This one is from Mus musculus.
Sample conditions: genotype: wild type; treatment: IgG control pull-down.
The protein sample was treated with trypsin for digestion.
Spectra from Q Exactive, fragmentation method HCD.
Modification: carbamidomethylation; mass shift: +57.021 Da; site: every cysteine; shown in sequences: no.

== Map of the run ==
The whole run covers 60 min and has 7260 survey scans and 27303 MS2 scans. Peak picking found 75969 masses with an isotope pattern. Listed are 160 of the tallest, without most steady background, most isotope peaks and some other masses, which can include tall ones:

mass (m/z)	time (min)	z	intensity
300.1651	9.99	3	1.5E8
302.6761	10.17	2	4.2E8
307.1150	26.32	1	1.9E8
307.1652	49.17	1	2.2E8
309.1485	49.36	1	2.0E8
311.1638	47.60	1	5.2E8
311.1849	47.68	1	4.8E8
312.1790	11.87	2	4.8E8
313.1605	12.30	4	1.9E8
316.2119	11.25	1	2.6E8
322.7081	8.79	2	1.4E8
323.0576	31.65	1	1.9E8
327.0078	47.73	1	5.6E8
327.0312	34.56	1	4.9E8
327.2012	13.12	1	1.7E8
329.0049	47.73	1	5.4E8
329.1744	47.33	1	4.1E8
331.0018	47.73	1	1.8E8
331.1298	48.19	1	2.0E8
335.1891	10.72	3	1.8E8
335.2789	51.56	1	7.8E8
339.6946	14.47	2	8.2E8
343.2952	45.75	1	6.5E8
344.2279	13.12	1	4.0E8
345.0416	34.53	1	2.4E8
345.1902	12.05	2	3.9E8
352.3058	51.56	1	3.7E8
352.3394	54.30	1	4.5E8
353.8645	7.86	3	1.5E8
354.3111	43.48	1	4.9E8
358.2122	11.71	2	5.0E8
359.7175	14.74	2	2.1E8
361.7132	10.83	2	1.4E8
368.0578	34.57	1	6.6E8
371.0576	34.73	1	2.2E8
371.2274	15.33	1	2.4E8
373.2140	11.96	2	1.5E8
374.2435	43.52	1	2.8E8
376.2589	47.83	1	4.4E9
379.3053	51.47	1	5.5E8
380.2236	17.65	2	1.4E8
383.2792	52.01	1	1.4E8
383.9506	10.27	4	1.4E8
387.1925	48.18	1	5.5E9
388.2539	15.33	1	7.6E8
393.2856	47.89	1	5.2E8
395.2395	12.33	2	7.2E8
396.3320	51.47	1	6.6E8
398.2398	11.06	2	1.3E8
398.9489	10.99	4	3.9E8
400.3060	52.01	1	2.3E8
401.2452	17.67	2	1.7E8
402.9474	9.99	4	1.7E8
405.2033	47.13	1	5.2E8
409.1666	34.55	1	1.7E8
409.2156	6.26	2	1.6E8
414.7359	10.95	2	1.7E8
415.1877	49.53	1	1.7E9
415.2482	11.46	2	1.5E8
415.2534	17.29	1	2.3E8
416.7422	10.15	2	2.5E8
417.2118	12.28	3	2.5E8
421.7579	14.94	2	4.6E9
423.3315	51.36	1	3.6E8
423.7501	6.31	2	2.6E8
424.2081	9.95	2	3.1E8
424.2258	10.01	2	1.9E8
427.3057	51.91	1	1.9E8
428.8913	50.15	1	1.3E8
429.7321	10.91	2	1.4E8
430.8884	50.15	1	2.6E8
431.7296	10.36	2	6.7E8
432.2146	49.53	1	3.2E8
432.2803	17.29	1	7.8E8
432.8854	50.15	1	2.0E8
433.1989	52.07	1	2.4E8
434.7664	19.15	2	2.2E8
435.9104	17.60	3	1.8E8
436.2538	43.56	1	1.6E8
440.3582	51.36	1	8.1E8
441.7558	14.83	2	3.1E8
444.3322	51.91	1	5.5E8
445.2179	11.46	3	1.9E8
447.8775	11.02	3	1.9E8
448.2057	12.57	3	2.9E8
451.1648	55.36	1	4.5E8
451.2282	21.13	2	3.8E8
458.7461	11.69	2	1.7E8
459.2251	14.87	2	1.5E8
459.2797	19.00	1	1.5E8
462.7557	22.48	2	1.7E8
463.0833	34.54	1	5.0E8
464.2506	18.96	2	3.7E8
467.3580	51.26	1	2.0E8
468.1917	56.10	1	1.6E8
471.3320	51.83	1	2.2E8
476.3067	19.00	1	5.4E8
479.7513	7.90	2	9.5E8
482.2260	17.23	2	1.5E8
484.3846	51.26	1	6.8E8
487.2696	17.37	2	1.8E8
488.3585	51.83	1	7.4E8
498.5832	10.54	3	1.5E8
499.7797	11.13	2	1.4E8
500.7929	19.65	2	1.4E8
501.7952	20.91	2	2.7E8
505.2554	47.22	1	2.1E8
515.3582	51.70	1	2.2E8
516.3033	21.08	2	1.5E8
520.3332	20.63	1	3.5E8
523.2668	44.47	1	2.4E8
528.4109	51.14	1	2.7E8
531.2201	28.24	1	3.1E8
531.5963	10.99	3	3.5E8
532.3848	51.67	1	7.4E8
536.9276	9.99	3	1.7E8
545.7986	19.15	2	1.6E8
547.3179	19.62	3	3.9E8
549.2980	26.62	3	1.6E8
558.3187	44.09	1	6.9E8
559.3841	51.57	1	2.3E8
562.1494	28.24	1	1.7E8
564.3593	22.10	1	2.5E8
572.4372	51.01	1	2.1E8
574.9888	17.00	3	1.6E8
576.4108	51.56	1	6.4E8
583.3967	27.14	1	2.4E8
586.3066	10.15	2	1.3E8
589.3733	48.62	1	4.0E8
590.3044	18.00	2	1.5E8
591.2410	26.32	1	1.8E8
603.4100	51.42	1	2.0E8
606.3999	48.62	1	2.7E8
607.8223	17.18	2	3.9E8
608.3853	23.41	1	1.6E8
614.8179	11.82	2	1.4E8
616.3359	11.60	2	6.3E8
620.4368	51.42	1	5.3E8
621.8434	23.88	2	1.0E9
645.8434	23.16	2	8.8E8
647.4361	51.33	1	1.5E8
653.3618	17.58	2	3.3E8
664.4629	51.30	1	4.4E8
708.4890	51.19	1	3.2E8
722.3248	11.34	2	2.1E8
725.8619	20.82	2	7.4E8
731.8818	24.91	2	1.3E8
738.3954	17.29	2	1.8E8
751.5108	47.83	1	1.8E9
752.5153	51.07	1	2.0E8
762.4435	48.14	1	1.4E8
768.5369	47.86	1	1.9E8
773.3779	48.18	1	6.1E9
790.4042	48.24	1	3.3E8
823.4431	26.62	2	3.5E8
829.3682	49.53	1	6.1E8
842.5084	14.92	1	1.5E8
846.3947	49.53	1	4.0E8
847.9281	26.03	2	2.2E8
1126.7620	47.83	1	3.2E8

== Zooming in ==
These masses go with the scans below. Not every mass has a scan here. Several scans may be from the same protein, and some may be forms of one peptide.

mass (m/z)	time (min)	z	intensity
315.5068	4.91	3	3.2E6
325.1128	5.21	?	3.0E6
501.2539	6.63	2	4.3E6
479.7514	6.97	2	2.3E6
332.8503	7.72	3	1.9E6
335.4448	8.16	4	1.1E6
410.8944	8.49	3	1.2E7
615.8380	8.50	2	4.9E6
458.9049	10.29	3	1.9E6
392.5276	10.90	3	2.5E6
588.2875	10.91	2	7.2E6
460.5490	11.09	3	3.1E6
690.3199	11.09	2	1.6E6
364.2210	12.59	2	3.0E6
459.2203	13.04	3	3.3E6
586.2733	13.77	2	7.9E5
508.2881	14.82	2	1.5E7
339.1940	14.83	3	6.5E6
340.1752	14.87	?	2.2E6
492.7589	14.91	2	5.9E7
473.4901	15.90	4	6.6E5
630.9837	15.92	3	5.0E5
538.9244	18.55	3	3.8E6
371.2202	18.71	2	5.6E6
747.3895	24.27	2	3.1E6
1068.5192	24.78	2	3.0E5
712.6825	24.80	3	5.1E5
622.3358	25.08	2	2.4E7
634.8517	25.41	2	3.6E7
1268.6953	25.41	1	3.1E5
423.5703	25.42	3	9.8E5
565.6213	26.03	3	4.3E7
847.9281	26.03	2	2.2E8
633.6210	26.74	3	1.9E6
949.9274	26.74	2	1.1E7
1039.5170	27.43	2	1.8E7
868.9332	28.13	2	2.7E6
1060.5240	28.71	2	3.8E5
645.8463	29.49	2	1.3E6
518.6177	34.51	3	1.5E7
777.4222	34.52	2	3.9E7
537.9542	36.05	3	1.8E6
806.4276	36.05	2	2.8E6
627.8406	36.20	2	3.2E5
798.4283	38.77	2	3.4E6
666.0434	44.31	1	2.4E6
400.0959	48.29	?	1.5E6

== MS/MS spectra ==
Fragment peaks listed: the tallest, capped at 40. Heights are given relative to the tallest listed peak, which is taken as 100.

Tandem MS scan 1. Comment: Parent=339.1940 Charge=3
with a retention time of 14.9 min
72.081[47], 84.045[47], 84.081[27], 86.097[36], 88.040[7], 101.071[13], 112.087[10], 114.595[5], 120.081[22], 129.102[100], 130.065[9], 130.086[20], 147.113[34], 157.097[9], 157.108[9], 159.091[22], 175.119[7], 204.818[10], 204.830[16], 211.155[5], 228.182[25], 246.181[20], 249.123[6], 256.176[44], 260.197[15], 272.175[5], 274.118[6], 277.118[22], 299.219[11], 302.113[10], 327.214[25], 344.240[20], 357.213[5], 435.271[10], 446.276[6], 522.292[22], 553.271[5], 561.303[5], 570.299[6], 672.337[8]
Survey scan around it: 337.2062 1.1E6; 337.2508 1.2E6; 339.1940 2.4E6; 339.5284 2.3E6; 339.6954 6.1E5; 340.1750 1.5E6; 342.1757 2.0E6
First choice: RVAQDWLK
Assignment confidence: 0.99
From: MICOS complex subunit Mic60 (Immt, Q8CAQ8)
Assignments: 72.081 immonium V | 84.045 immonium Q-NH3 | 84.081 immonium K-NH3 | 86.097 immonium L/I | 88.040 immonium D | 101.071 immonium Q | 112.087 immonium R-NH3 | 120.081 b2-NH3++ | 129.102 y1-H2O | 130.086 y1-NH3 | 147.113 y1 | 159.091 immonium W | 228.182 a2 | 256.176 b2 | 260.197 y2 | 274.118 int DW-CO | 299.219 a3 | 302.113 int DW | 327.214 b3 | 446.276 y3 | 553.271 b5-NH3 | 561.303 y4 | 570.299 b5 | 672.337 y5-NH3

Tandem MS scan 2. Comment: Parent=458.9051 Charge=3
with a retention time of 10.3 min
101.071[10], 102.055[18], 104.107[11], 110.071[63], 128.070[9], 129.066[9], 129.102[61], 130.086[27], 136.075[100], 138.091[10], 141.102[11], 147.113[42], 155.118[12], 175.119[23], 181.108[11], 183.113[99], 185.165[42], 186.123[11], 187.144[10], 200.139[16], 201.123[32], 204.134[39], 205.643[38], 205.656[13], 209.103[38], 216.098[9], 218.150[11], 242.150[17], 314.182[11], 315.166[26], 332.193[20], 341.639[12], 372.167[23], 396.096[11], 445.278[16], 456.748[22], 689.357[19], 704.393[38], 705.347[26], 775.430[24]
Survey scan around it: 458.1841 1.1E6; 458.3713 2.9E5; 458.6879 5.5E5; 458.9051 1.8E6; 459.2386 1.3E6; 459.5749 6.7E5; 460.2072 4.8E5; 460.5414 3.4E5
First choice: EVYAHAGTTLQGK
Assignment confidence: 0.99
From: Kelch-like protein 22 (Klhl22, Q99JN2)
Assignments: 101.071 immonium Q | 102.055 a1 | 110.071 immonium H | 129.066 int AG | 129.102 y1-H2O | 130.086 y1-NH3 | 136.075 immonium Y | 147.113 y1 | 181.108 int AH-CO | 186.123 y2-H2O | 201.123 a2 | 204.134 y2 | 209.103 int AH | 242.150 int LQ | 314.182 y3-H2O | 315.166 y3-NH3 | 332.193 y3 | 372.167 int YAH | 445.278 y4 | 456.748 y9++ | 704.393 y7 | 775.430 y8

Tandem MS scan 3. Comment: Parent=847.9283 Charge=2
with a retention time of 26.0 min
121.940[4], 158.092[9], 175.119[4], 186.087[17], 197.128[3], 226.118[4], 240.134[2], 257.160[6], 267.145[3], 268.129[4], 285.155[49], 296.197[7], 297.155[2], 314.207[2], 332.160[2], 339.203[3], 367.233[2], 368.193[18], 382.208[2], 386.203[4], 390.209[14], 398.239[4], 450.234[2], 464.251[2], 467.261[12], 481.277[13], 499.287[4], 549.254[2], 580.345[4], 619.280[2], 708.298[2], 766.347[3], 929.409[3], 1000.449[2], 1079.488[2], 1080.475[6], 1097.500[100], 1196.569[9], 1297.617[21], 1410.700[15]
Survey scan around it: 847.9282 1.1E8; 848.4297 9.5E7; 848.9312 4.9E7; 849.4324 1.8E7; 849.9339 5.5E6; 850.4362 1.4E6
First choice: NAVITVPAYFNDSQR
Assignment confidence: 0.99
From: Stress-70 protein, mitochondrial (Hspa9, P38647) (or a close relative)
Assignments: 158.092 a2 | 175.119 y1 | 186.087 b2 | 197.128 int VP | 257.160 a3 | 267.145 b3-H2O | 268.129 b3-NH3 | 285.155 b3 | 296.197 int VIT-H2O | 314.207 int VIT | 332.160 int PAY | 390.209 y3 | 398.239 b4 | 481.277 b5-H2O | 499.287 b5 | 549.254 y9++ | 580.345 b6-H2O | 619.280 y5 | 708.298 int PAYFND | 766.347 y6 | 929.409 y7 | 1000.449 y8 | 1079.488 y9-H2O | 1080.475 y9-NH3 | 1097.500 y9 | 1196.569 y10 | 1297.617 y11 | 1410.700 y12

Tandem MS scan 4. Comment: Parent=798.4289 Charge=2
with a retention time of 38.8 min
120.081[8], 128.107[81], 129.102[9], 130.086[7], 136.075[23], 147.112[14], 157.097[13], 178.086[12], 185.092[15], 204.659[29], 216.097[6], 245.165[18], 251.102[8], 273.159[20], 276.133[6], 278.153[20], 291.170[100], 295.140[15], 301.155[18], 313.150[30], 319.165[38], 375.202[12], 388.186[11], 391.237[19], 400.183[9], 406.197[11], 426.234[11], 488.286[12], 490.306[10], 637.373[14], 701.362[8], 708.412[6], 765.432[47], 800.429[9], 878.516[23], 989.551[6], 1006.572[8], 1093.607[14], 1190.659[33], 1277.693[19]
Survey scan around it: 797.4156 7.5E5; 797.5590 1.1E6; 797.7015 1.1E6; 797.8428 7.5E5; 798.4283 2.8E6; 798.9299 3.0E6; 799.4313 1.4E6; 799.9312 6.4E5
First choice: (ac)-LYSPSQIGAFVLMK
Assignment confidence: 0.75
From: Stress-70 protein, mitochondrial (Hspa9, P38647), if the peptide is right
Assignments: 120.081 immonium F | 128.107 a1 | 129.102 y1-H2O | 130.086 y1-NH3 | 136.075 immonium Y | 147.112 y1 | 157.097 int SP-CO | 185.092 int SP | 216.097 int SQ | 251.102 int YS | 276.133 int GAF | 278.153 y2 | 291.170 a2 | 295.140 int PSQ-H2O | 301.155 b2-H2O | 313.150 int PSQ | 319.165 b2 | 375.202 int GAFV | 388.186 b3-H2O | 391.237 y3 | 400.183 int SPSQ | 406.197 b3 | 426.234 int PSQI | 490.306 y4 | 637.373 y5 | 708.412 y6 | 765.432 y7 | 878.516 y8 | 989.551 y9-NH3 | 1006.572 y9 | 1093.607 y10 | 1190.659 y11 | 1277.693 y12

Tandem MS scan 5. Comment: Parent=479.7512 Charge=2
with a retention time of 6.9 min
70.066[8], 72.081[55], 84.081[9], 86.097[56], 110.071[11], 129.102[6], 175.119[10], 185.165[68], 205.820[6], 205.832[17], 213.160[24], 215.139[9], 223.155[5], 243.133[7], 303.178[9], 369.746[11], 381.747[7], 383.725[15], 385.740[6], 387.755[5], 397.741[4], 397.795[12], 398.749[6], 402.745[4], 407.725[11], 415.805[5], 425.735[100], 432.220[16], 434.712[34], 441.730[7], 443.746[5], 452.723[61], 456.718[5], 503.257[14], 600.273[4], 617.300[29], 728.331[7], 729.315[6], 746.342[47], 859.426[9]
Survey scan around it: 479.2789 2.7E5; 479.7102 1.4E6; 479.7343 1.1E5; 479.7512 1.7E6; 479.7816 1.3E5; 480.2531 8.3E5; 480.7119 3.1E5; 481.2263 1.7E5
First choice: VLENAEGAR
Assignment confidence: 0.99
From: Stress-70 protein, mitochondrial (Hspa9, P38647)
Assignments: 72.081 immonium V | 86.097 immonium L/I | 175.119 y1 | 185.165 a2 | 213.160 b2 | 215.139 int LE-CO | 243.133 int LE | 303.178 y3 | 432.220 y4 | 503.257 y5 | 600.273 y6-NH3 | 617.300 y6 | 728.331 y7-H2O | 729.315 y7-NH3 | 746.342 y7 | 859.426 y8

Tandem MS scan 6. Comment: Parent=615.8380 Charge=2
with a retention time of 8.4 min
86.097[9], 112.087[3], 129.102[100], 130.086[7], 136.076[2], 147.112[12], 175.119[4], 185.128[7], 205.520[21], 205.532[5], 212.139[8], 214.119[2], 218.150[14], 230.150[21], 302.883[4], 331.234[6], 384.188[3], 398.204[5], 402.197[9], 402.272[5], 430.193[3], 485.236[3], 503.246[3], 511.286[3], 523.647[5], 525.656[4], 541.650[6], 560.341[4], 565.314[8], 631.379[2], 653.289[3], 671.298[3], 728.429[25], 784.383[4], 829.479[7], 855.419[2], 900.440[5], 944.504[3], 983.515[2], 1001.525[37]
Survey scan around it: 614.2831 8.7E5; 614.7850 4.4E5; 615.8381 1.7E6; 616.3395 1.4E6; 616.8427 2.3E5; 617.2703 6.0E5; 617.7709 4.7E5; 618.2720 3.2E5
First choice: TKGDTPASAALAK
Assignment confidence: 0.99
From: a variant or close relative of MICOS complex subunit Mic60 (Immt, Q8CAQ8)
Assignments: 86.097 immonium L/I | 129.102 y1-H2O | 130.086 y1-NH3 | 147.112 y1 | 185.128 int AL | 212.139 b2-H2O | 218.150 y2 | 230.150 b2 | 331.234 y3 | 384.188 b4-H2O | 398.204 int PASAA | 402.197 b4 | 402.272 y4 | 485.236 b5-H2O | 503.246 b5 | 511.286 int PASAAL | 560.341 y6 | 565.314 y12++ | 631.379 y7 | 728.429 y8 | 829.479 y9 | 900.440 b10 | 944.504 y10 | 983.515 y11-H2O | 1001.525 y11

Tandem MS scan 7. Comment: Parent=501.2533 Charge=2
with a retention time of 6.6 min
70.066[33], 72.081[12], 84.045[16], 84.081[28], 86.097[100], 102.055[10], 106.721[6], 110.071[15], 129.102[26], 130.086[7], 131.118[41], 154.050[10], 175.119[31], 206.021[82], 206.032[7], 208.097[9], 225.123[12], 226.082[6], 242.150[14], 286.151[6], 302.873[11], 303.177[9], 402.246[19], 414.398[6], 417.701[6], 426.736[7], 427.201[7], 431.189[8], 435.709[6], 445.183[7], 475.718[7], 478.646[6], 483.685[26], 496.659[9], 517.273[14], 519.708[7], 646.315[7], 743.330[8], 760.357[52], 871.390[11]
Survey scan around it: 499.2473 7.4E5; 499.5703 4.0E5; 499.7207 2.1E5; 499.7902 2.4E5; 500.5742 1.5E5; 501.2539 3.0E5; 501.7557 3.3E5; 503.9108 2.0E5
First choice: LQNEDVQR
Assignment confidence: 0.99
From: Plakophilin-2 (Pkp2, Q9CQ73)
Assignments: 72.081 immonium V | 84.045 immonium E-H2O | 86.097 immonium L/I | 102.055 immonium E | 175.119 y1 | 225.123 b2-NH3 | 242.150 b2 | 286.151 y2-NH3 | 303.177 y2 | 402.246 y3 | 435.709 y7-H2O++ | 517.273 y4 | 646.315 y5 | 743.330 y6-NH3 | 760.357 y6 | 871.390 y7-NH3

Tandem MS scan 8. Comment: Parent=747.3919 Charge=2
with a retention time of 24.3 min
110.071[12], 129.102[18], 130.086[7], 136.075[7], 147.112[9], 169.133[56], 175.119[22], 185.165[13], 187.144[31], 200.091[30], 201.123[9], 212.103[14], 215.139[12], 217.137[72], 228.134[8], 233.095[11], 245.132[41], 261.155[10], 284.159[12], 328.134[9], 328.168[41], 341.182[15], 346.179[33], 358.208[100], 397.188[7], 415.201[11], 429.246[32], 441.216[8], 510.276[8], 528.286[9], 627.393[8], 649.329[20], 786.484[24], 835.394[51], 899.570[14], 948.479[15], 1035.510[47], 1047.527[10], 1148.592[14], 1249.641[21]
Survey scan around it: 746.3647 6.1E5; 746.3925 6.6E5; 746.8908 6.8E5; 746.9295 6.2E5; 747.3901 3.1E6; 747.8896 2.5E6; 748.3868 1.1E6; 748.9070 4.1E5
First choice: IMTISIGEGYAPNK
Assignment confidence: 0.90
From: Plakophilin-2 (Pkp2, Q9CQ73)
Assignments: 129.102 y1-H2O | 130.086 y1-NH3 | 136.075 immonium Y | 147.112 y1 | 187.144 int TI-CO | 201.123 int IS | 212.103 int PN | 215.139 int TI | 217.137 a2 | 233.095 int MT | 245.132 b2 | 261.155 y2 | 328.168 b3-H2O | 341.182 y3-NH3 | 346.179 b3 | 358.208 y3 | 429.246 y4 | 528.286 b5-H2O | 649.329 y6 | 835.394 y8 | 948.479 y9 | 1035.510 y10 | 1148.592 y11 | 1249.641 y12

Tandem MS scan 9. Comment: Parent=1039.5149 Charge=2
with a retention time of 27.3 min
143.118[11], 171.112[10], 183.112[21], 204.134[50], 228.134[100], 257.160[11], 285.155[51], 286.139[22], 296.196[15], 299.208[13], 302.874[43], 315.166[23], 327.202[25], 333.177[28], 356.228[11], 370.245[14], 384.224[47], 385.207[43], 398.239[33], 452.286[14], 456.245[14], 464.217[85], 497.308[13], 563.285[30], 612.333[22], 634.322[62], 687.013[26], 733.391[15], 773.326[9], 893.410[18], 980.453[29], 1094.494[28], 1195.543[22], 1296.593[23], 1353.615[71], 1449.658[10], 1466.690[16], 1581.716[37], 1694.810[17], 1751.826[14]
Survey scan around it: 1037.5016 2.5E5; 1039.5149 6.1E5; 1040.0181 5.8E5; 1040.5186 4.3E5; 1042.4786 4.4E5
First choice: GAVVGIDLGTTNSCVAVMEGK
Assignment confidence: 0.99
From: Stress-70 protein, mitochondrial (Hspa9, P38647)
Assignments: 143.118 int AV-CO | 171.112 int AV | 204.134 y2 | 228.134 b3 | 286.139 int GID | 299.208 a4 | 315.166 y3-H2O | 327.202 b4 | 333.177 y3 | 356.228 a5 | 384.224 b5 | 385.207 int VGID | 464.217 y4 | 497.308 b6 | 563.285 y5 | 612.333 b7 | 634.322 y6 | 733.391 y7 | 980.453 y9 | 1094.494 y10 | 1195.543 y11 | 1296.593 y12 | 1353.615 y13 | 1449.658 y14-NH3 | 1466.690 y14 | 1581.716 y15 | 1694.810 y16 | 1751.826 y17

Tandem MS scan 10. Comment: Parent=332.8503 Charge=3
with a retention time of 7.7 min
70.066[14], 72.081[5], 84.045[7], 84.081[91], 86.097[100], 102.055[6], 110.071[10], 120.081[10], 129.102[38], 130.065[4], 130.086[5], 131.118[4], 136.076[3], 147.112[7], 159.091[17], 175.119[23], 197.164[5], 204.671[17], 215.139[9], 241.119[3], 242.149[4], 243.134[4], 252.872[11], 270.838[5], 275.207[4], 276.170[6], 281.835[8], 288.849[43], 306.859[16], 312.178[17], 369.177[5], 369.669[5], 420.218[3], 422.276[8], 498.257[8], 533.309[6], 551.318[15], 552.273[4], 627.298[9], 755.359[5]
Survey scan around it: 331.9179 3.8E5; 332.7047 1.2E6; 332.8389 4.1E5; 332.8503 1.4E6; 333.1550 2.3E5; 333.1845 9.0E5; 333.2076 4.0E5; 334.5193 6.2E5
First choice: KIQEWHR
Assignment confidence: 0.99
From: Carboxylesterase 3A (Ces3a, Q63880) (or a close relative)
Assignments: 84.045 immonium E-H2O | 84.081 immonium K-NH3 | 86.097 immonium L/I | 102.055 immonium E | 110.071 immonium H | 159.091 immonium W | 175.119 y1 | 241.119 y3-NH3++ | 312.178 y2 | 369.177 y5-H2O++ | 369.669 y5-NH3++ | 498.257 y3 | 627.298 y4 | 755.359 y5

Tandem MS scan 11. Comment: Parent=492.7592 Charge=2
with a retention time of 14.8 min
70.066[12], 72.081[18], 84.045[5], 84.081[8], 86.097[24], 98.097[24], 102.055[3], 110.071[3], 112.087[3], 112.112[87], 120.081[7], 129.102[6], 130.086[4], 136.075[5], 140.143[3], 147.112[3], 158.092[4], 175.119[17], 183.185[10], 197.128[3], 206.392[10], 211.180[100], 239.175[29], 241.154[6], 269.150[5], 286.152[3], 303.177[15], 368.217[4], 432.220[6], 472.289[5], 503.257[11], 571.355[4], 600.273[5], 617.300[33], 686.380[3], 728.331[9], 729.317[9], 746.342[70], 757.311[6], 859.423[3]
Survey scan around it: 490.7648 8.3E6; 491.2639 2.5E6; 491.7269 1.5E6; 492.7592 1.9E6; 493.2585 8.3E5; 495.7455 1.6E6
Relative to scan 5, this peptide measures about 26.02 Da heavier. Shared peaks include that scan's y1, y3, y4, y5, y6, y7 and y8. Shifted by that mass: scan 5's b2 to 239.175.
First choice: (+26)-VLENAEGAR
Assignment confidence: 0.85
From: Stress-70 protein, mitochondrial (Hspa9, P38647)
Assignments: 72.081 immonium V | 84.045 immonium E-H2O | 86.097 immonium L/I | 98.097 a1 | 102.055 immonium E | 112.087 immonium R-NH3 | 158.092 y1-NH3 | 175.119 y1 | 211.180 a2 | 239.175 b2 | 286.152 y3-NH3 | 303.177 y3 | 368.217 b3 | 432.220 y4 | 503.257 y5 | 600.273 y6-NH3 | 617.300 y6 | 728.331 y7-H2O | 729.317 y7-NH3 | 746.342 y7 | 859.423 y8

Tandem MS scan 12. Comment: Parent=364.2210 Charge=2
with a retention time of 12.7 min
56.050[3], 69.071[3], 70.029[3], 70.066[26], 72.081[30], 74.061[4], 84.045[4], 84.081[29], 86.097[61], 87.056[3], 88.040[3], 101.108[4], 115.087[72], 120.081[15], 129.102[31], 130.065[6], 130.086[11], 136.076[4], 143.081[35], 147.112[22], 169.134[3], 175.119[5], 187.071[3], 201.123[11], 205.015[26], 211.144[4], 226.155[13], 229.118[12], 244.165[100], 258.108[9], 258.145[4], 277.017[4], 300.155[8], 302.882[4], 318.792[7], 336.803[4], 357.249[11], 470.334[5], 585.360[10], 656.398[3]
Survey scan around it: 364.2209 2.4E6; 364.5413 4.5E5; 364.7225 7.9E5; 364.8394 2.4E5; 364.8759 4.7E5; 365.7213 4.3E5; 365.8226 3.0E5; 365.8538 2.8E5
First choice: AADILPK
Assignment confidence: 0.99
From: Heat shock protein 75 kDa, mitochondrial (Trap1, Q9CQN1)
Assignments: 70.066 immonium P | 84.081 immonium K-NH3 | 86.097 immonium L/I | 88.040 immonium D | 101.108 immonium K | 115.087 a2 | 129.102 y1-H2O | 130.086 y1-NH3 | 143.081 b2 | 147.112 y1 | 187.071 int AD | 201.123 int DI-CO | 211.144 int LP | 226.155 y2-H2O | 229.118 int DI | 244.165 y2 | 258.108 b3 | 300.155 int ADI | 357.249 y3 | 470.334 y4 | 585.360 y5 | 656.398 y6

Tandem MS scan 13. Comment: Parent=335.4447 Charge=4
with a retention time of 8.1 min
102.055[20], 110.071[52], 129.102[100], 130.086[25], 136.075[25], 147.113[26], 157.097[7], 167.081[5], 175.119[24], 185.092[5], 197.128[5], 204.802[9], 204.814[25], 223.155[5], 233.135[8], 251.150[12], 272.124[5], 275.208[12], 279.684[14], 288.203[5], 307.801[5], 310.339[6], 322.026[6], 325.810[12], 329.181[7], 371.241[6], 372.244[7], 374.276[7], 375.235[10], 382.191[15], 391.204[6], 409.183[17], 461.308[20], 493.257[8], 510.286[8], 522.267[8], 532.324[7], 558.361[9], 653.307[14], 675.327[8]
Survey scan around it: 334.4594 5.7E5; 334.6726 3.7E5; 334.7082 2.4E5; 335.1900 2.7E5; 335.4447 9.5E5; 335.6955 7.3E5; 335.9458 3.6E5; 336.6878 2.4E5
First choice: KMLHVGDPSVKK
Assignment confidence: 0.99
From: Plakophilin-2 (Pkp2, Q9CQ73)
Assignments: 110.071 immonium H | 129.102 y1-H2O | 130.086 y1-NH3 | 147.113 y1 | 272.124 int VGD | 275.208 y2 | 279.684 y5++ | 374.276 y3 | 382.191 int MLH | 391.204 b7++ | 409.183 int HVGD | 461.308 y4 | 493.257 b4-NH3 | 510.286 b4 | 558.361 y5

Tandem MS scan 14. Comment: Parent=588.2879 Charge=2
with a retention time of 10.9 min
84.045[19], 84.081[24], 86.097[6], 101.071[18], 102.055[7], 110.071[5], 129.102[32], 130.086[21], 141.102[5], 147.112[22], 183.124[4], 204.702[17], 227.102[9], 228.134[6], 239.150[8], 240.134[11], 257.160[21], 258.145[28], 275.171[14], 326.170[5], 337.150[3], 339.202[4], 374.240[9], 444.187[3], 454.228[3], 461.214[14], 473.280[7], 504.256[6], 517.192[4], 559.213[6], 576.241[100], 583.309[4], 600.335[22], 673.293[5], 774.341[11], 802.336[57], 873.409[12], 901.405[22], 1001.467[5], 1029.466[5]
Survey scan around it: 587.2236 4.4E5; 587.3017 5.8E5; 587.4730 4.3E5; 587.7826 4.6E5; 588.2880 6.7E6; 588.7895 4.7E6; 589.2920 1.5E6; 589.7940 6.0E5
First choice: (+26)-RYDDPEVQK
Assignment confidence: 0.85
From: Stress-70 protein, mitochondrial (Hspa9, P38647)
Assignments: 84.045 immonium E-H2O | 84.081 immonium K-NH3 | 101.071 immonium Q | 102.055 immonium E | 129.102 y1-H2O | 130.086 y1-NH3 | 147.112 y1 | 183.124 b1 | 227.102 int PE | 228.134 int VQ | 257.160 y2-H2O | 258.145 y2-NH3 | 275.171 y2 | 326.170 int PEV | 337.150 b5++ | 374.240 y3 | 444.187 b3-NH3 | 454.228 int PEVQ | 461.214 b3 | 559.213 b4-NH3 | 576.241 b4 | 583.309 y5-NH3 | 600.335 y5 | 673.293 b5 | 774.341 a6 | 802.336 b6 | 873.409 a7 | 901.405 b7 | 1001.467 a8 | 1029.466 b8

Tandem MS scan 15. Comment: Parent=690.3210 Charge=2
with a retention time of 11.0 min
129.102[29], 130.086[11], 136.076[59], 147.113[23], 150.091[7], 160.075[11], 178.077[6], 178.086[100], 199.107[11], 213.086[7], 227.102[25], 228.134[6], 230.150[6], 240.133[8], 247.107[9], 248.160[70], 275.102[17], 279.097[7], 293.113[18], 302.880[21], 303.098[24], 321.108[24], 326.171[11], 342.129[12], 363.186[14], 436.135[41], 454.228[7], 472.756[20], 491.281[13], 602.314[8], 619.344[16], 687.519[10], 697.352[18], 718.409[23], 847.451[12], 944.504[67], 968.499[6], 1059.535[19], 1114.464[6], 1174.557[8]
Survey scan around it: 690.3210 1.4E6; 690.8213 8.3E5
First choice: (ac)-YDDPEVQKDTK
Assignment confidence: 0.90
From: Stress-70 protein, mitochondrial (Hspa9, P38647)
Assignments: 129.102 y1-H2O | 130.086 y1-NH3 | 136.076 immonium Y | 147.113 y1 | 178.086 a1 | 199.107 int PE-CO | 213.086 int DP | 227.102 int PE | 228.134 int VQ | 230.150 y2-H2O | 248.160 y2 | 293.113 a2 | 303.098 b2-H2O | 321.108 b2 | 326.171 int PEV | 342.129 int DPE | 363.186 y3 | 436.135 b3 | 454.228 int PEVQ | 472.756 y8++ | 491.281 y4 | 602.314 y5-NH3 | 619.344 y5 | 697.352 int PEVQKD | 718.409 y6 | 847.451 y7 | 944.504 y8 | 1059.535 y9 | 1114.464 b9-H2O | 1174.557 y10

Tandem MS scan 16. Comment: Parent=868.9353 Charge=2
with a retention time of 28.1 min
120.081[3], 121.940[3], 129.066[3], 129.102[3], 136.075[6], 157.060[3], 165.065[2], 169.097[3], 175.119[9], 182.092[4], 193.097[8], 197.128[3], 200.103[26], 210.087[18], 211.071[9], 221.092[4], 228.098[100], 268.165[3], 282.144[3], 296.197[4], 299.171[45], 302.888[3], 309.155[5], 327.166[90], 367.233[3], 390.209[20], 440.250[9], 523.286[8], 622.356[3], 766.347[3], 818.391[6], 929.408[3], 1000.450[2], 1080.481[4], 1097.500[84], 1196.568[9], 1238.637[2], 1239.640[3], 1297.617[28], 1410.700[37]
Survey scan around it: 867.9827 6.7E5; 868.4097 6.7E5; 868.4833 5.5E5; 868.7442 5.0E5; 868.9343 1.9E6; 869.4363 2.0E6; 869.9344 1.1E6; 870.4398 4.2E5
Against scan 3, the neutral mass is about 42.01 Da heavier. The peaks in common include that scan's y3, y6, y7, y8, y9, y10, y11 and y12. Moved by the same mass: scan 3's b2 to 228.098, b3 to 327.166, b4 to 440.250.
First choice: (ac)-NAVITVPAYFNDSQR
Assignment confidence: 0.85
From: Stress-70 protein, mitochondrial (Hspa9, P38647) (or a close relative)
Assignments: 120.081 immonium F | 129.066 a1 | 136.075 immonium Y | 157.060 b1 | 169.097 int PA | 175.119 y1 | 197.128 int VP | 200.103 a2 | 210.087 b2-H2O | 211.071 b2-NH3 | 228.098 b2 | 268.165 int VPA | 299.171 a3 | 309.155 b3-H2O | 327.166 b3 | 390.209 y3 | 440.250 b4 | 523.286 b5-H2O | 622.356 b6-H2O | 766.347 y6 | 929.408 y7 | 1000.450 y8 | 1080.481 y9-NH3 | 1097.500 y9 | 1196.568 y10 | 1297.617 y11 | 1410.700 y12

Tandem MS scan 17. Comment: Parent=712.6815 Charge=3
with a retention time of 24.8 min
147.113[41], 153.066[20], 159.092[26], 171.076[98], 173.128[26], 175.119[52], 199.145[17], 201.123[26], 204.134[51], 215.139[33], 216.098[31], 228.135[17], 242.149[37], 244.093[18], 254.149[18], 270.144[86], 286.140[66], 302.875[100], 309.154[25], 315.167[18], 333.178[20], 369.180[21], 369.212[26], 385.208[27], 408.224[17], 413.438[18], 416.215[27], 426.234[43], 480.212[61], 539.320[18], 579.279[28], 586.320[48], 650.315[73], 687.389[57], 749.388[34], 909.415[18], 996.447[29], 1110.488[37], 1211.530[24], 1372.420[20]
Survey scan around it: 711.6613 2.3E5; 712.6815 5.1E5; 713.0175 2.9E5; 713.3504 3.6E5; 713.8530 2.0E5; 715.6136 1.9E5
First choice: (ac)-GAVVGIDLGTTNSCVAVM(ox)EGK
Assignment confidence: 0.90
From: Stress-70 protein, mitochondrial (Hspa9, P38647)
Assignments: 147.113 y1 | 153.066 b2-H2O | 171.076 b2 | 199.145 int VV | 204.134 y2 | 216.098 int TN | 242.149 a3 | 270.144 b3 | 286.140 int GID | 315.167 y3-H2O | 333.178 y3 | 369.212 b4 | 385.208 int VGID | 408.224 b5-H2O | 416.215 y4-CH4SO | 426.234 b5 | 480.212 y4 | 539.320 b6 | 579.279 y5 | 586.320 y6-CH4SO | 650.315 y6 | 749.388 y7 | 909.415 y8 | 996.447 y9 | 1110.488 y10 | 1211.530 y11

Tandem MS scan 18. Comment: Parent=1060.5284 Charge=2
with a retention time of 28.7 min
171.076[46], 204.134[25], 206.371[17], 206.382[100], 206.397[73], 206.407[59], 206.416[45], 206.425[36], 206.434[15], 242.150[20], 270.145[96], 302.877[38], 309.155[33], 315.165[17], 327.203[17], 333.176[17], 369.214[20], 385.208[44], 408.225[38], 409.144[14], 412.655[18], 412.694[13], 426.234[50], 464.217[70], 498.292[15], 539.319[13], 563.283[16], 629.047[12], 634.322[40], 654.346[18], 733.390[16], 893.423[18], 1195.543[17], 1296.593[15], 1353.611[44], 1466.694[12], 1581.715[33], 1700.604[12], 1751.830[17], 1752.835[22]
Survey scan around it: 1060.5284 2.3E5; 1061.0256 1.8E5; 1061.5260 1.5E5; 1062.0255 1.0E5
Relative to scan 17, the neutral mass is about 15.98 Da lighter. The peaks in common include that scan's b2, b3, b4, b5, b6, y2 and y3. Shifted by that mass: that scan's y6 to 634.322, y8 to 893.423, y11 to 1195.543.
First choice: (ac)-GAVVGIDLGTTNSCVAVMEGK
Assignment confidence: 0.80
From: Stress-70 protein, mitochondrial (Hspa9, P38647), if the peptide is right
Assignments: 171.076 b2 | 204.134 y2 | 242.150 a3 | 270.145 b3 | 315.165 y3-H2O | 327.203 int AVVG | 333.176 y3 | 369.214 b4 | 385.208 int VGID | 408.225 b5-H2O | 426.234 b5 | 464.217 y4 | 539.319 b6 | 563.283 y5 | 634.322 y6 | 654.346 b7 | 733.390 y7 | 893.423 y8 | 1195.543 y11 | 1296.593 y12 | 1353.611 y13 | 1466.694 y14 | 1581.715 y15 | 1751.830 y17 | 1752.835 y17 M+1

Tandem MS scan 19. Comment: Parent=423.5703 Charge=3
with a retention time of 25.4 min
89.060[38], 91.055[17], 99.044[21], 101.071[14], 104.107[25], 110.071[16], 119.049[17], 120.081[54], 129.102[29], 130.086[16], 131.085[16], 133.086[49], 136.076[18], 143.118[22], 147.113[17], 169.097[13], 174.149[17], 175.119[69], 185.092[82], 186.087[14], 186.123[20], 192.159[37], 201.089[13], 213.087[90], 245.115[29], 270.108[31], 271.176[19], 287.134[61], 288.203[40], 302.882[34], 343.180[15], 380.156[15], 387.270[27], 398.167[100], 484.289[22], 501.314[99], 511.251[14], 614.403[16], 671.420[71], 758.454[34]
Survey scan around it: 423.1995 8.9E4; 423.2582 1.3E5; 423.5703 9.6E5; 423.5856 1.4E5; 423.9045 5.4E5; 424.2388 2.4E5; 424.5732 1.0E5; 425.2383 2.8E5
First choice: (+26)-DAGQISGLNVLR
Assignment confidence: 0.85
From: Stress-70 protein, mitochondrial (Hspa9, P38647)
Assignments: 101.071 immonium Q | 175.119 y1 | 185.092 a2 | 186.087 int GQ | 213.087 b2 | 270.108 b3 | 271.176 y2-NH3 | 288.203 y2 | 380.156 b4-H2O | 387.270 y3 | 398.167 b4 | 484.289 y4-NH3 | 501.314 y4 | 511.251 b5 | 614.403 y5 | 671.420 y6 | 758.454 y7

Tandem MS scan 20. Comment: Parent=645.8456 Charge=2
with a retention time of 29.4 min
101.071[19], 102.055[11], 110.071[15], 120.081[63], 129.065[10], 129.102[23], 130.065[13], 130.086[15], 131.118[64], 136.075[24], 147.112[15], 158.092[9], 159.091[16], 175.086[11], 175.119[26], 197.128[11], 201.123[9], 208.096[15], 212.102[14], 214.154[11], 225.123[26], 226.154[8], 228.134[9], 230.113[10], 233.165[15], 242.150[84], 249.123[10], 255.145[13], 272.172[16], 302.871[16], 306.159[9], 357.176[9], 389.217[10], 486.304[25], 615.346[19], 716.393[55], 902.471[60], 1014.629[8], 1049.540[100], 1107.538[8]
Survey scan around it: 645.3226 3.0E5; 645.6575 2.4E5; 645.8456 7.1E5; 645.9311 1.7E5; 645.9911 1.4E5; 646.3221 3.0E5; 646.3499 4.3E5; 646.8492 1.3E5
First choice: LQFWTETLPR
Assignment confidence: 0.99
From: Carboxylesterase 3A (Ces3a, Q63880) (or a close relative)
Assignments: 101.071 immonium Q | 102.055 immonium E | 120.081 immonium F | 158.092 y1-NH3 | 159.091 immonium W | 175.119 y1 | 214.154 a2 | 225.123 b2-NH3 | 242.150 b2 | 255.145 y2-NH3 | 272.172 y2 | 389.217 b3 | 486.304 y4 | 615.346 y5 | 716.393 y6 | 902.471 y7 | 1049.540 y8

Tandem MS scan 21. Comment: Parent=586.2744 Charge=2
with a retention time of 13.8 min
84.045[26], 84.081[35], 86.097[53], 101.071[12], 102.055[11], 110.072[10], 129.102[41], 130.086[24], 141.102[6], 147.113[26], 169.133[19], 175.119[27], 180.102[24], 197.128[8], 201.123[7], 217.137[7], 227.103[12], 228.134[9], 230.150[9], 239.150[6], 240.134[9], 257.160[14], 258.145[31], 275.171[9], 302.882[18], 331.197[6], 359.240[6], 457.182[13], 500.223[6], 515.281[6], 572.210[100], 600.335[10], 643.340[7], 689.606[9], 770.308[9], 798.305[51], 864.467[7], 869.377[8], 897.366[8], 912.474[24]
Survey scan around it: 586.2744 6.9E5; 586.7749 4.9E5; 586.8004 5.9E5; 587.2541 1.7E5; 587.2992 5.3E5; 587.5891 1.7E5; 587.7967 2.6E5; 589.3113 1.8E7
Relative to scan 14, this peptide measures about 4.03 Da lighter. The peaks in common include that scan's y1, y2 and y5. Moved by the same mass: scan 14's b3 to 457.182, b4 to 572.210, b6 to 798.305, b7 to 897.366.
First choice: RYDDPEVQK + a sodium ion in place of a proton (+21.982 Da) (site open)
Assignment confidence: 0.90
From: Stress-70 protein, mitochondrial (Hspa9, P38647)
Assignments: 84.045 immonium E-H2O | 84.081 immonium K-NH3 | 101.071 immonium Q | 102.055 immonium E | 129.102 y1-H2O | 130.086 y1-NH3 | 147.113 y1 | 257.160 y2-H2O | 258.145 y2-NH3 | 275.171 y2 | 457.182 b3 | 572.210 b4 | 600.335 y5 | 770.308 a6 | 798.305 b6 | 869.377 a7 | 897.366 b7

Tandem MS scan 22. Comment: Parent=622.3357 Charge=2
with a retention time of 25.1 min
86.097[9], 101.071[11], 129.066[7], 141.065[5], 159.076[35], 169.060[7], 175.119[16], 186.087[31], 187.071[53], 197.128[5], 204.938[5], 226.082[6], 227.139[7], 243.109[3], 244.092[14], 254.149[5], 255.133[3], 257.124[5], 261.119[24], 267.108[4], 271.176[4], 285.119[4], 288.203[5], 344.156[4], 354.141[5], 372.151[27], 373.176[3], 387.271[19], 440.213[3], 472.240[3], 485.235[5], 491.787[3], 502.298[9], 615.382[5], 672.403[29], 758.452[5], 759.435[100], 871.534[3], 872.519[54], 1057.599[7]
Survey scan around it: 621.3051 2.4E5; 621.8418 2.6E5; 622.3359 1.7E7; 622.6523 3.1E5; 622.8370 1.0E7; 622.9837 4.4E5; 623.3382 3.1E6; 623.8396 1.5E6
Compared with scan 19, this peptide measures about 25.03 Da lighter. Recurring here: that scan's y1, y2 and y3.
First choice: DAGQISGLN(deam)VLR
Assignment confidence: 0.99
From: Stress-70 protein, mitochondrial (Hspa9, P38647)
Assignments: 86.097 immonium L/I | 101.071 immonium Q | 129.066 int AG | 159.076 a2 | 169.060 b2-H2O | 175.119 y1 | 186.087 int GQ | 187.071 b2 | 226.082 b3-H2O | 244.092 b3 | 257.124 int AGQ | 271.176 y2-NH3 | 288.203 y2 | 344.156 a4 | 354.141 b4-H2O | 372.151 b4 | 387.271 y3 | 485.235 b5 | 491.787 y9-H2O++ | 502.298 y4 | 615.382 y5 | 672.403 y6 | 759.435 y7 | 872.519 y8 | 1057.599 y10

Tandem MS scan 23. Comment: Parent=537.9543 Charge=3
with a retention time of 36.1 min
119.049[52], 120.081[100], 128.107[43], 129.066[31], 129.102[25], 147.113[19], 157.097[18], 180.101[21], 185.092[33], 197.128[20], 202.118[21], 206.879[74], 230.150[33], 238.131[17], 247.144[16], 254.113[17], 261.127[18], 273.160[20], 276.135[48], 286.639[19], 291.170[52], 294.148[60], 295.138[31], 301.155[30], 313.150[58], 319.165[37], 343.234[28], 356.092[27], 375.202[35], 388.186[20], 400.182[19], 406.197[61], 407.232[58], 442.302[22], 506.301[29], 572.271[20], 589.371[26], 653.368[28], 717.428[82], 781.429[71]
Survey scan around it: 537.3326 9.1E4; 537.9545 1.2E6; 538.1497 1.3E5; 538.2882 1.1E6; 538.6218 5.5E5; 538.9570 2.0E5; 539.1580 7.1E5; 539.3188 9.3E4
First choice: (ac)-LYSPSQIGAFVLM(ox)K
Assignment confidence: 0.85
From: Stress-70 protein, mitochondrial (Hspa9, P38647)
Assignments: 120.081 immonium F | 128.107 a1 | 129.066 int GA | 129.102 y1-H2O | 147.113 y1 | 157.097 int SP-CO | 185.092 int SP | 230.150 y2-CH4SO | 247.144 int FV | 261.127 int LM(ox) | 276.135 y2-H2O | 291.170 a2 | 294.148 y2 | 295.138 int PSQ-H2O | 301.155 b2-H2O | 313.150 int PSQ | 319.165 b2 | 343.234 y3-CH4SO | 375.202 int GAFV | 388.186 b3-H2O | 400.182 int SPSQ | 406.197 b3 | 407.232 y3 | 442.302 y4-CH4SO | 506.301 y4 | 572.271 b5-H2O | 589.371 y5-CH4SO | 653.368 y5 | 717.428 y7-CH4SO | 781.429 y7

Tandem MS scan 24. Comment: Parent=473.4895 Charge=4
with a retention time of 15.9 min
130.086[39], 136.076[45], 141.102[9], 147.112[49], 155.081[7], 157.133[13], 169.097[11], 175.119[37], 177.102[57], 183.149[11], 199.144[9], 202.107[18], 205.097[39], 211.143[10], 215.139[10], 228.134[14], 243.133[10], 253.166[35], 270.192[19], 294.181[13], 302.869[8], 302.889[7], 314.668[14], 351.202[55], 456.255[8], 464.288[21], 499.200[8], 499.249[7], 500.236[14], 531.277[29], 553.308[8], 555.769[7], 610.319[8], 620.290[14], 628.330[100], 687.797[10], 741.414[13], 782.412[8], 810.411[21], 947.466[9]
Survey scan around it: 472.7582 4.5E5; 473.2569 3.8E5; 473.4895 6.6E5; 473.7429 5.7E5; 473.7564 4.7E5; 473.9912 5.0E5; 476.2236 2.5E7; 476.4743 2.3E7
First choice: IRPGEQEHYESTIGFK
Assignment confidence: 0.99
From: Protein 4.1 (Epb41, P48193)
Assignments: 130.086 y1-NH3 | 136.076 immonium Y | 147.112 y1 | 155.081 int PG | 175.119 b3-H2O++ | 177.102 int GF-CO | 205.097 int GF | 215.139 int TI | 253.166 b2-NH3 | 270.192 b2 | 294.181 y2 | 351.202 y3 | 464.288 y4 | 553.308 b5 | 555.769 b9++ | 620.290 b10++ | 782.412 a7 | 810.411 b7 | 947.466 b8

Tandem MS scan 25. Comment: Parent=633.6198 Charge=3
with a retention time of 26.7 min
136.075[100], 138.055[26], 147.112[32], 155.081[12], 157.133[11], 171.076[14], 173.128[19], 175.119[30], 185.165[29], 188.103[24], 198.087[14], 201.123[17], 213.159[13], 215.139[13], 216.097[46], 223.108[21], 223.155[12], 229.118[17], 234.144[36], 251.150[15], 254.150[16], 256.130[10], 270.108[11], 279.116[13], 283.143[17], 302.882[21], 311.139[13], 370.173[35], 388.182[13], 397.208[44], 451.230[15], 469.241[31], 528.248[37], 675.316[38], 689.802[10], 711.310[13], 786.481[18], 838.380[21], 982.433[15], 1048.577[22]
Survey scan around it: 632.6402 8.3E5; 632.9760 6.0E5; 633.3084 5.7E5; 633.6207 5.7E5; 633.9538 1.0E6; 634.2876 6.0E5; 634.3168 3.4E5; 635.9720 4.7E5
First choice: NTATVLDSDGSYFMYSK
Assignment confidence: 0.99
From: Ig-like domain-containing protein (Q9D8L4)
Assignments: 136.075 immonium Y | 147.112 y1 | 173.128 int TV-CO | 185.165 int VL-CO | 188.103 a2 | 198.087 b2-H2O | 201.123 int TV | 213.159 int VL | 216.097 b2 | 229.118 int LD | 234.144 y2 | 270.108 b3-NH3 | 279.116 int FM | 283.143 int YF-CO | 311.139 int YF | 370.173 b4-H2O | 388.182 b4 | 397.208 y3 | 469.241 b5-H2O | 528.248 y4 | 675.316 y5 | 838.380 y6 | 982.433 y8

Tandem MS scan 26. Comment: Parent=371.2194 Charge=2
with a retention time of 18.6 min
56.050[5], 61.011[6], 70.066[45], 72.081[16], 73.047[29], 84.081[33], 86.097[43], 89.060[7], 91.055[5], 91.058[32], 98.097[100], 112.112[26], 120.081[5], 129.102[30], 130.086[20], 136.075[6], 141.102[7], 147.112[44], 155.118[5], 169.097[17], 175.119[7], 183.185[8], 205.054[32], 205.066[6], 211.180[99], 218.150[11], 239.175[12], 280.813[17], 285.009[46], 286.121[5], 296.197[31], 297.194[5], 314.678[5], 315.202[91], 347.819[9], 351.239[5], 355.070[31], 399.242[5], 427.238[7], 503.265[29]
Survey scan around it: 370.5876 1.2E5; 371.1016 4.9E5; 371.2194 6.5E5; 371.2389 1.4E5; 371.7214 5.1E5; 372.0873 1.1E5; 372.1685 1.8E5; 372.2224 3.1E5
First choice: (+26)-LVGMPAK
Assignment confidence: 0.85
From: Stress-70 protein, mitochondrial (Hspa9, P38647)
Assignments: 70.066 immonium P | 72.081 immonium V | 84.081 immonium K-NH3 | 86.097 immonium L/I | 112.112 a1 | 129.102 y1-H2O | 130.086 y1-NH3 | 141.102 int PA-CO | 147.112 y1 | 169.097 int PA | 211.180 a2 | 218.150 y2 | 239.175 b2 | 286.121 int GMP | 296.197 b3 | 297.194 y3-H2O | 315.202 y3 | 399.242 a4 | 427.238 b4 | 503.265 y5

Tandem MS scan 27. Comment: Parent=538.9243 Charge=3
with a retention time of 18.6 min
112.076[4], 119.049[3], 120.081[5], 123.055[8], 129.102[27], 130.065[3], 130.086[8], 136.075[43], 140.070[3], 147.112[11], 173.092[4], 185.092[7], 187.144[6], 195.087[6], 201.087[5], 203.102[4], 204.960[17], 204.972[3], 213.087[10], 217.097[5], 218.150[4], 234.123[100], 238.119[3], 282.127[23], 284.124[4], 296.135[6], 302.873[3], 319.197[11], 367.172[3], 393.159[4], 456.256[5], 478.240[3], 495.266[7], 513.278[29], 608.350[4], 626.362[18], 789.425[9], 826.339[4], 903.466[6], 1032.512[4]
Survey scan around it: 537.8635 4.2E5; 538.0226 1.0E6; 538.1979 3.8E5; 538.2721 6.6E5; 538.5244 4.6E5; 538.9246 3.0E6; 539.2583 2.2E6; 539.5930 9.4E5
First choice: MKETAENYLGHTAK, carrying a sodium ion in place of a proton (+21.982 Da) at an undetermined site
Assignment confidence: 0.90
From: Stress-70 protein, mitochondrial (Hspa9, P38647)
Assignments: 129.102 y1-H2O | 130.086 y1-NH3 | 136.075 immonium Y | 147.112 y1 | 218.150 y2 | 296.135 int GHT | 319.197 y3 | 367.172 int GHTA | 393.159 b3-H2O | 456.256 y4 | 495.266 y5-H2O | 513.278 y5 | 608.350 y6-H2O | 626.362 y6 | 789.425 y7 | 826.339 b7 | 903.466 y8 | 1032.512 y9

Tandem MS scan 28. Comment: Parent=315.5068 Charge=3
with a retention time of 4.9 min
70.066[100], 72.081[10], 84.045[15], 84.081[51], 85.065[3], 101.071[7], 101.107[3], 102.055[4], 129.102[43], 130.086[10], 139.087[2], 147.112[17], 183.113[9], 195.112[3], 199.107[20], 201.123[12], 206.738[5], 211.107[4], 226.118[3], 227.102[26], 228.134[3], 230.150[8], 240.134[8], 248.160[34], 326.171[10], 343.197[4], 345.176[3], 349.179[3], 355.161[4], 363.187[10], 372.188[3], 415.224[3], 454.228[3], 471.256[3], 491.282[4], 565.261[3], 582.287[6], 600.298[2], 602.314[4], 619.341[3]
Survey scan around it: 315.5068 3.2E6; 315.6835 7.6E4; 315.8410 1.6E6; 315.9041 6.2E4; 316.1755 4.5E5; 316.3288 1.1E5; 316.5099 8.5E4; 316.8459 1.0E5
First choice: KQSLEPDK
Assignment confidence: 0.50
From: Microtubule-associated protein 9 (Map9, Q3TRR0), if the peptide is right
Assignments: 70.066 immonium P | 84.045 immonium E-H2O | 84.081 immonium K-NH3 | 101.071 immonium Q | 101.107 a1 | 102.055 immonium E | 129.102 y1-H2O | 130.086 y1-NH3 | 147.112 y1 | 240.134 b2-NH3

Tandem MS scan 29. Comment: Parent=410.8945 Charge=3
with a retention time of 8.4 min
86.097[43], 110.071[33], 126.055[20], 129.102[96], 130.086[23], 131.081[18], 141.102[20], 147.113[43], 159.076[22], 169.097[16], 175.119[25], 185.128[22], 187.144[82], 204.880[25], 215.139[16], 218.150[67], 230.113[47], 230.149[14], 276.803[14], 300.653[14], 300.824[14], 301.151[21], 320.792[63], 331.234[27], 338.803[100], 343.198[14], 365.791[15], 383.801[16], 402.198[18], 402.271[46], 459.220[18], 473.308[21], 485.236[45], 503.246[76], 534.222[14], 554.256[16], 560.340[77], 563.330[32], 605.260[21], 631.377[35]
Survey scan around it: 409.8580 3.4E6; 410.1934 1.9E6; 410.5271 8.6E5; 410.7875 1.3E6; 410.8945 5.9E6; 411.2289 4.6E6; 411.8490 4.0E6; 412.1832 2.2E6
Same neutral mass as scan 6, at another charge and at about the same time. The peaks in common include that scan's b4, b5, y1, y2, y3, y4, y6 and y7.
First choice: TKGDTPASAALAK
Assignment confidence: 0.99
From: a variant or close relative of MICOS complex subunit Mic60 (Immt, Q8CAQ8)
Assignments: 86.097 immonium L/I | 129.102 y1-H2O | 130.086 y1-NH3 | 131.081 int AS-CO | 141.102 int PA-CO | 147.113 y1 | 159.076 int AS | 169.097 int PA | 185.128 int AL | 218.150 y2 | 230.113 int ASA | 230.149 b2 | 300.653 b6++ | 301.151 int KGD | 331.234 y3 | 343.198 int SAAL | 402.198 b4 | 402.271 y4 | 473.308 y5 | 485.236 b5-H2O | 503.246 b5 | 560.340 y6 | 631.377 y7

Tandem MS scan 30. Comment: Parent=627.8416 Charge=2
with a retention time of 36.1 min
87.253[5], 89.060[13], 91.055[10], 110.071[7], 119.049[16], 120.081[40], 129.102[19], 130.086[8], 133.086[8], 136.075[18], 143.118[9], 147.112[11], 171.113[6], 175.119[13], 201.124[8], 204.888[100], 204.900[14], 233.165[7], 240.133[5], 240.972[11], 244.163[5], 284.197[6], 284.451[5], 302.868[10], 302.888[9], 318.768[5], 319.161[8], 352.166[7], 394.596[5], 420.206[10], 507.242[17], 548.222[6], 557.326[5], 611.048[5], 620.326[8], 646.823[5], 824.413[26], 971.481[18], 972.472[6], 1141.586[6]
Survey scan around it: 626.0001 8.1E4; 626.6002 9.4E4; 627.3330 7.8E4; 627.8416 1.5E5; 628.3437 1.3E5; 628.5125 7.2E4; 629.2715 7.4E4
First choice: LGIFGFLSTGDK
Assignment confidence: 0.99
From: Carboxylesterase 3A (Ces3a, Q63880) (or a close relative)
Assignments: 120.081 immonium F | 129.102 y1-H2O | 130.086 y1-NH3 | 143.118 a2 | 147.112 y1 | 171.113 b2 | 284.197 b3 | 319.161 y3 | 352.166 int FGF | 420.206 y4 | 507.242 y5 | 620.326 y6 | 824.413 y8 | 971.481 y9 | 1141.586 y11

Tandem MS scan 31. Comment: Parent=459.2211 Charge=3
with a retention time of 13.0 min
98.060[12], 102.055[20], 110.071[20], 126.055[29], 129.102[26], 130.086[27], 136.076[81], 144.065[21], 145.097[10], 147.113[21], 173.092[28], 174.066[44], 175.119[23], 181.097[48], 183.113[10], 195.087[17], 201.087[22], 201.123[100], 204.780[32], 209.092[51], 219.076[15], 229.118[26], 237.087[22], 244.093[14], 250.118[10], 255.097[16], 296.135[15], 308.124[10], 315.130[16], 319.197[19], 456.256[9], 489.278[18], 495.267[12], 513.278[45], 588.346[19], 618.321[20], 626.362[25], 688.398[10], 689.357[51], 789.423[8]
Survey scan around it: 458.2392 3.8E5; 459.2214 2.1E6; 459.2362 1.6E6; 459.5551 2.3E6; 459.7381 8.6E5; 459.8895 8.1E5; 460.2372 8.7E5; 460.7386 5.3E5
Against scan 27, the neutral mass is about 239.11 Da lighter. The peaks in common include scan 27's y1, y3, y4, y5, y6 and y7.
First choice: (ac)-ETAENYLGHTAK
Assignment confidence: 0.80
From: Stress-70 protein, mitochondrial (Hspa9, P38647), if the peptide is right
Assignments: 102.055 immonium E | 110.071 immonium H | 129.102 y1-H2O | 130.086 y1-NH3 | 136.076 immonium Y | 144.065 a1 | 147.113 y1 | 201.123 y2-NH3 | 255.097 b2-H2O | 296.135 int GHT | 315.130 int AEN | 319.197 y3 | 456.256 y4 | 495.267 y5-H2O | 513.278 y5 | 626.362 y6 | 789.423 y7

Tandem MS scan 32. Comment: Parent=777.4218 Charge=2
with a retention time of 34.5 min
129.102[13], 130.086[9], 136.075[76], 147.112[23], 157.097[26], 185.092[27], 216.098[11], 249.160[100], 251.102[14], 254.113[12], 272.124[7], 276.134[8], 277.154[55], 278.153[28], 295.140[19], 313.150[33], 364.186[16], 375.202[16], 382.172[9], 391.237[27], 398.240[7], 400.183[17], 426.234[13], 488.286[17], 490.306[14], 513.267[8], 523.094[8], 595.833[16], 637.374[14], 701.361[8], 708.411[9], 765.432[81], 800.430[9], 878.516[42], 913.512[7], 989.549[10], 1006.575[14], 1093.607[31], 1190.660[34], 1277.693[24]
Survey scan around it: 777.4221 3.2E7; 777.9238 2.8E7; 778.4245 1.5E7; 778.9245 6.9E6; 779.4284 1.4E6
First choice: LYSPSQIGAFVLMK
Assignment confidence: 0.99
From: Stress-70 protein, mitochondrial (Hspa9, P38647)
Assignments: 129.102 y1-H2O | 130.086 y1-NH3 | 136.075 immonium Y | 147.112 y1 | 157.097 int SP-CO | 185.092 int SP | 216.098 int SQ | 249.160 a2 | 251.102 int YS | 254.113 int SPS-H2O | 272.124 int SPS | 276.134 int GAF | 277.154 b2 | 278.153 y2 | 295.140 int PSQ-H2O | 313.150 int PSQ | 364.186 b3 | 375.202 int GAFV | 391.237 y3 | 400.183 int SPSQ | 426.234 int PSQI | 490.306 y4 | 595.833 y11++ | 637.374 y5 | 708.411 y6 | 765.432 y7 | 878.516 y8 | 989.549 y9-NH3 | 1006.575 y9 | 1093.607 y10 | 1190.660 y11 | 1277.693 y12

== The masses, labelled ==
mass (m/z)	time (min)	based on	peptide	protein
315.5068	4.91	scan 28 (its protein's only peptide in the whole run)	KQSLEPDK (uncertain)	Map9, if the peptide is right (rests on one peptide)
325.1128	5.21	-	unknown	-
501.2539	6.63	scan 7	LQNEDVQR	Pkp2
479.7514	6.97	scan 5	VLENAEGAR	Hspa9
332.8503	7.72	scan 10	KIQEWHR	Ces3a (or a close relative)
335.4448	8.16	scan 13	KMLHVGDPSVKK	Pkp2
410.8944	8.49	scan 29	TKGDTPASAALAK	a variant or close relative of Immt
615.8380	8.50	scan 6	TKGDTPASAALAK	a variant or close relative of Immt
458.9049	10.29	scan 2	EVYAHAGTTLQGK	Klhl22
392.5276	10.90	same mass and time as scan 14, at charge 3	(+26)-RYDDPEVQK	Hspa9
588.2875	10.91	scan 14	(+26)-RYDDPEVQK	Hspa9
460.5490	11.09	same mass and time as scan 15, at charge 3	(ac)-YDDPEVQKDTK	Hspa9
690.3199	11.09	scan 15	(ac)-YDDPEVQKDTK	Hspa9
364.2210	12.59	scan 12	AADILPK	Trap1
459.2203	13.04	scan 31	(ac)-ETAENYLGHTAK (uncertain)	Hspa9, if the peptide is right
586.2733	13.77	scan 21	RYDDPEVQK and a sodium ion in place of a proton (+21.982 Da), position not fixed by the fragments	Hspa9
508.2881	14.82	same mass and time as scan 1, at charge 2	RVAQDWLK	Immt
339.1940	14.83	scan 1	RVAQDWLK	Immt
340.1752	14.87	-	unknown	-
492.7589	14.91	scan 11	(+26)-VLENAEGAR	Hspa9
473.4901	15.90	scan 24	IRPGEQEHYESTIGFK	Epb41
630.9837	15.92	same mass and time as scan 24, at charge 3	IRPGEQEHYESTIGFK	Epb41
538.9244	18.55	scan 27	MKETAENYLGHTAK with a sodium ion in place of a proton (+21.982 Da); the site is not settled	Hspa9
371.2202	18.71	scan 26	(+26)-LVGMPAK	Hspa9
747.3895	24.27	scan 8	IMTISIGEGYAPNK	Pkp2
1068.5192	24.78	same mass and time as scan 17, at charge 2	(ac)-GAVVGIDLGTTNSCVAVM(ox)EGK	Hspa9
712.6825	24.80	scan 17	(ac)-GAVVGIDLGTTNSCVAVM(ox)EGK	Hspa9
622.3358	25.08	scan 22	DAGQISGLN(deam)VLR	Hspa9
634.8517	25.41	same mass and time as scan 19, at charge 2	(+26)-DAGQISGLNVLR	Hspa9
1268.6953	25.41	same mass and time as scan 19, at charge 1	(+26)-DAGQISGLNVLR	Hspa9
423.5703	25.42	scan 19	(+26)-DAGQISGLNVLR	Hspa9
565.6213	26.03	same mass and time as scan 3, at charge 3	NAVITVPAYFNDSQR	Hspa9 (or a close relative)
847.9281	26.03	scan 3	NAVITVPAYFNDSQR	Hspa9 (or a close relative)
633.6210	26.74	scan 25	NTATVLDSDGSYFMYSK	Ig-like domain-containing protein (Q9D8L4)
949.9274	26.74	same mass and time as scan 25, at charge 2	NTATVLDSDGSYFMYSK	Ig-like domain-containing protein (Q9D8L4)
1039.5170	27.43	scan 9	GAVVGIDLGTTNSCVAVMEGK	Hspa9
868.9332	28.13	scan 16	(ac)-NAVITVPAYFNDSQR	Hspa9 (or a close relative)
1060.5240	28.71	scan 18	(ac)-GAVVGIDLGTTNSCVAVMEGK (uncertain)	Hspa9, if the peptide is right
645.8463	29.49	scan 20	LQFWTETLPR	Ces3a (or a close relative)
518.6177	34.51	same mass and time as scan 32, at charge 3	LYSPSQIGAFVLMK	Hspa9
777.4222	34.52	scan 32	LYSPSQIGAFVLMK	Hspa9
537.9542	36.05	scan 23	(ac)-LYSPSQIGAFVLM(ox)K	Hspa9
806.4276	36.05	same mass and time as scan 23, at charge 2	(ac)-LYSPSQIGAFVLM(ox)K	Hspa9
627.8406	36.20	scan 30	LGIFGFLSTGDK	Ces3a (or a close relative)
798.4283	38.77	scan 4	(ac)-LYSPSQIGAFVLMK (uncertain)	Hspa9, if the peptide is right
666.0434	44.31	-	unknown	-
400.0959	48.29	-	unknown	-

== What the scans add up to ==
- Scans 1, 6 and 29: 2 peptides of MICOS complex subunit Mic60 (Immt, Q8CAQ8) or of its close relatives.
- Scans 3, 5, 9, 11, 14, 15, 16, 17, 19, 21, 22, 23, 26, 27 and 32: 9 peptides of Stress-70 protein, mitochondrial (Hspa9, P38647). These scans cover residues 53-73, 77-85, 100-106, 127-138, 160-202 and 207-218 of its 679 residues. 1 of the peptides could also come from a close relative. Scans 4, 18 and 31 may belong here too.
- Scans 7, 8 and 13: 3 peptides of Plakophilin-2 (Pkp2, Q9CQ73). These scans cover residues 364-371, 650-661 and 736-749 of its 795 residues.
- Scans 10, 20 and 30: 3 peptides of Carboxylesterase 3A (Ces3a, Q63880). These scans cover residues 183-194 and 544-560 of its 571 residues. Each could also come from a close relative.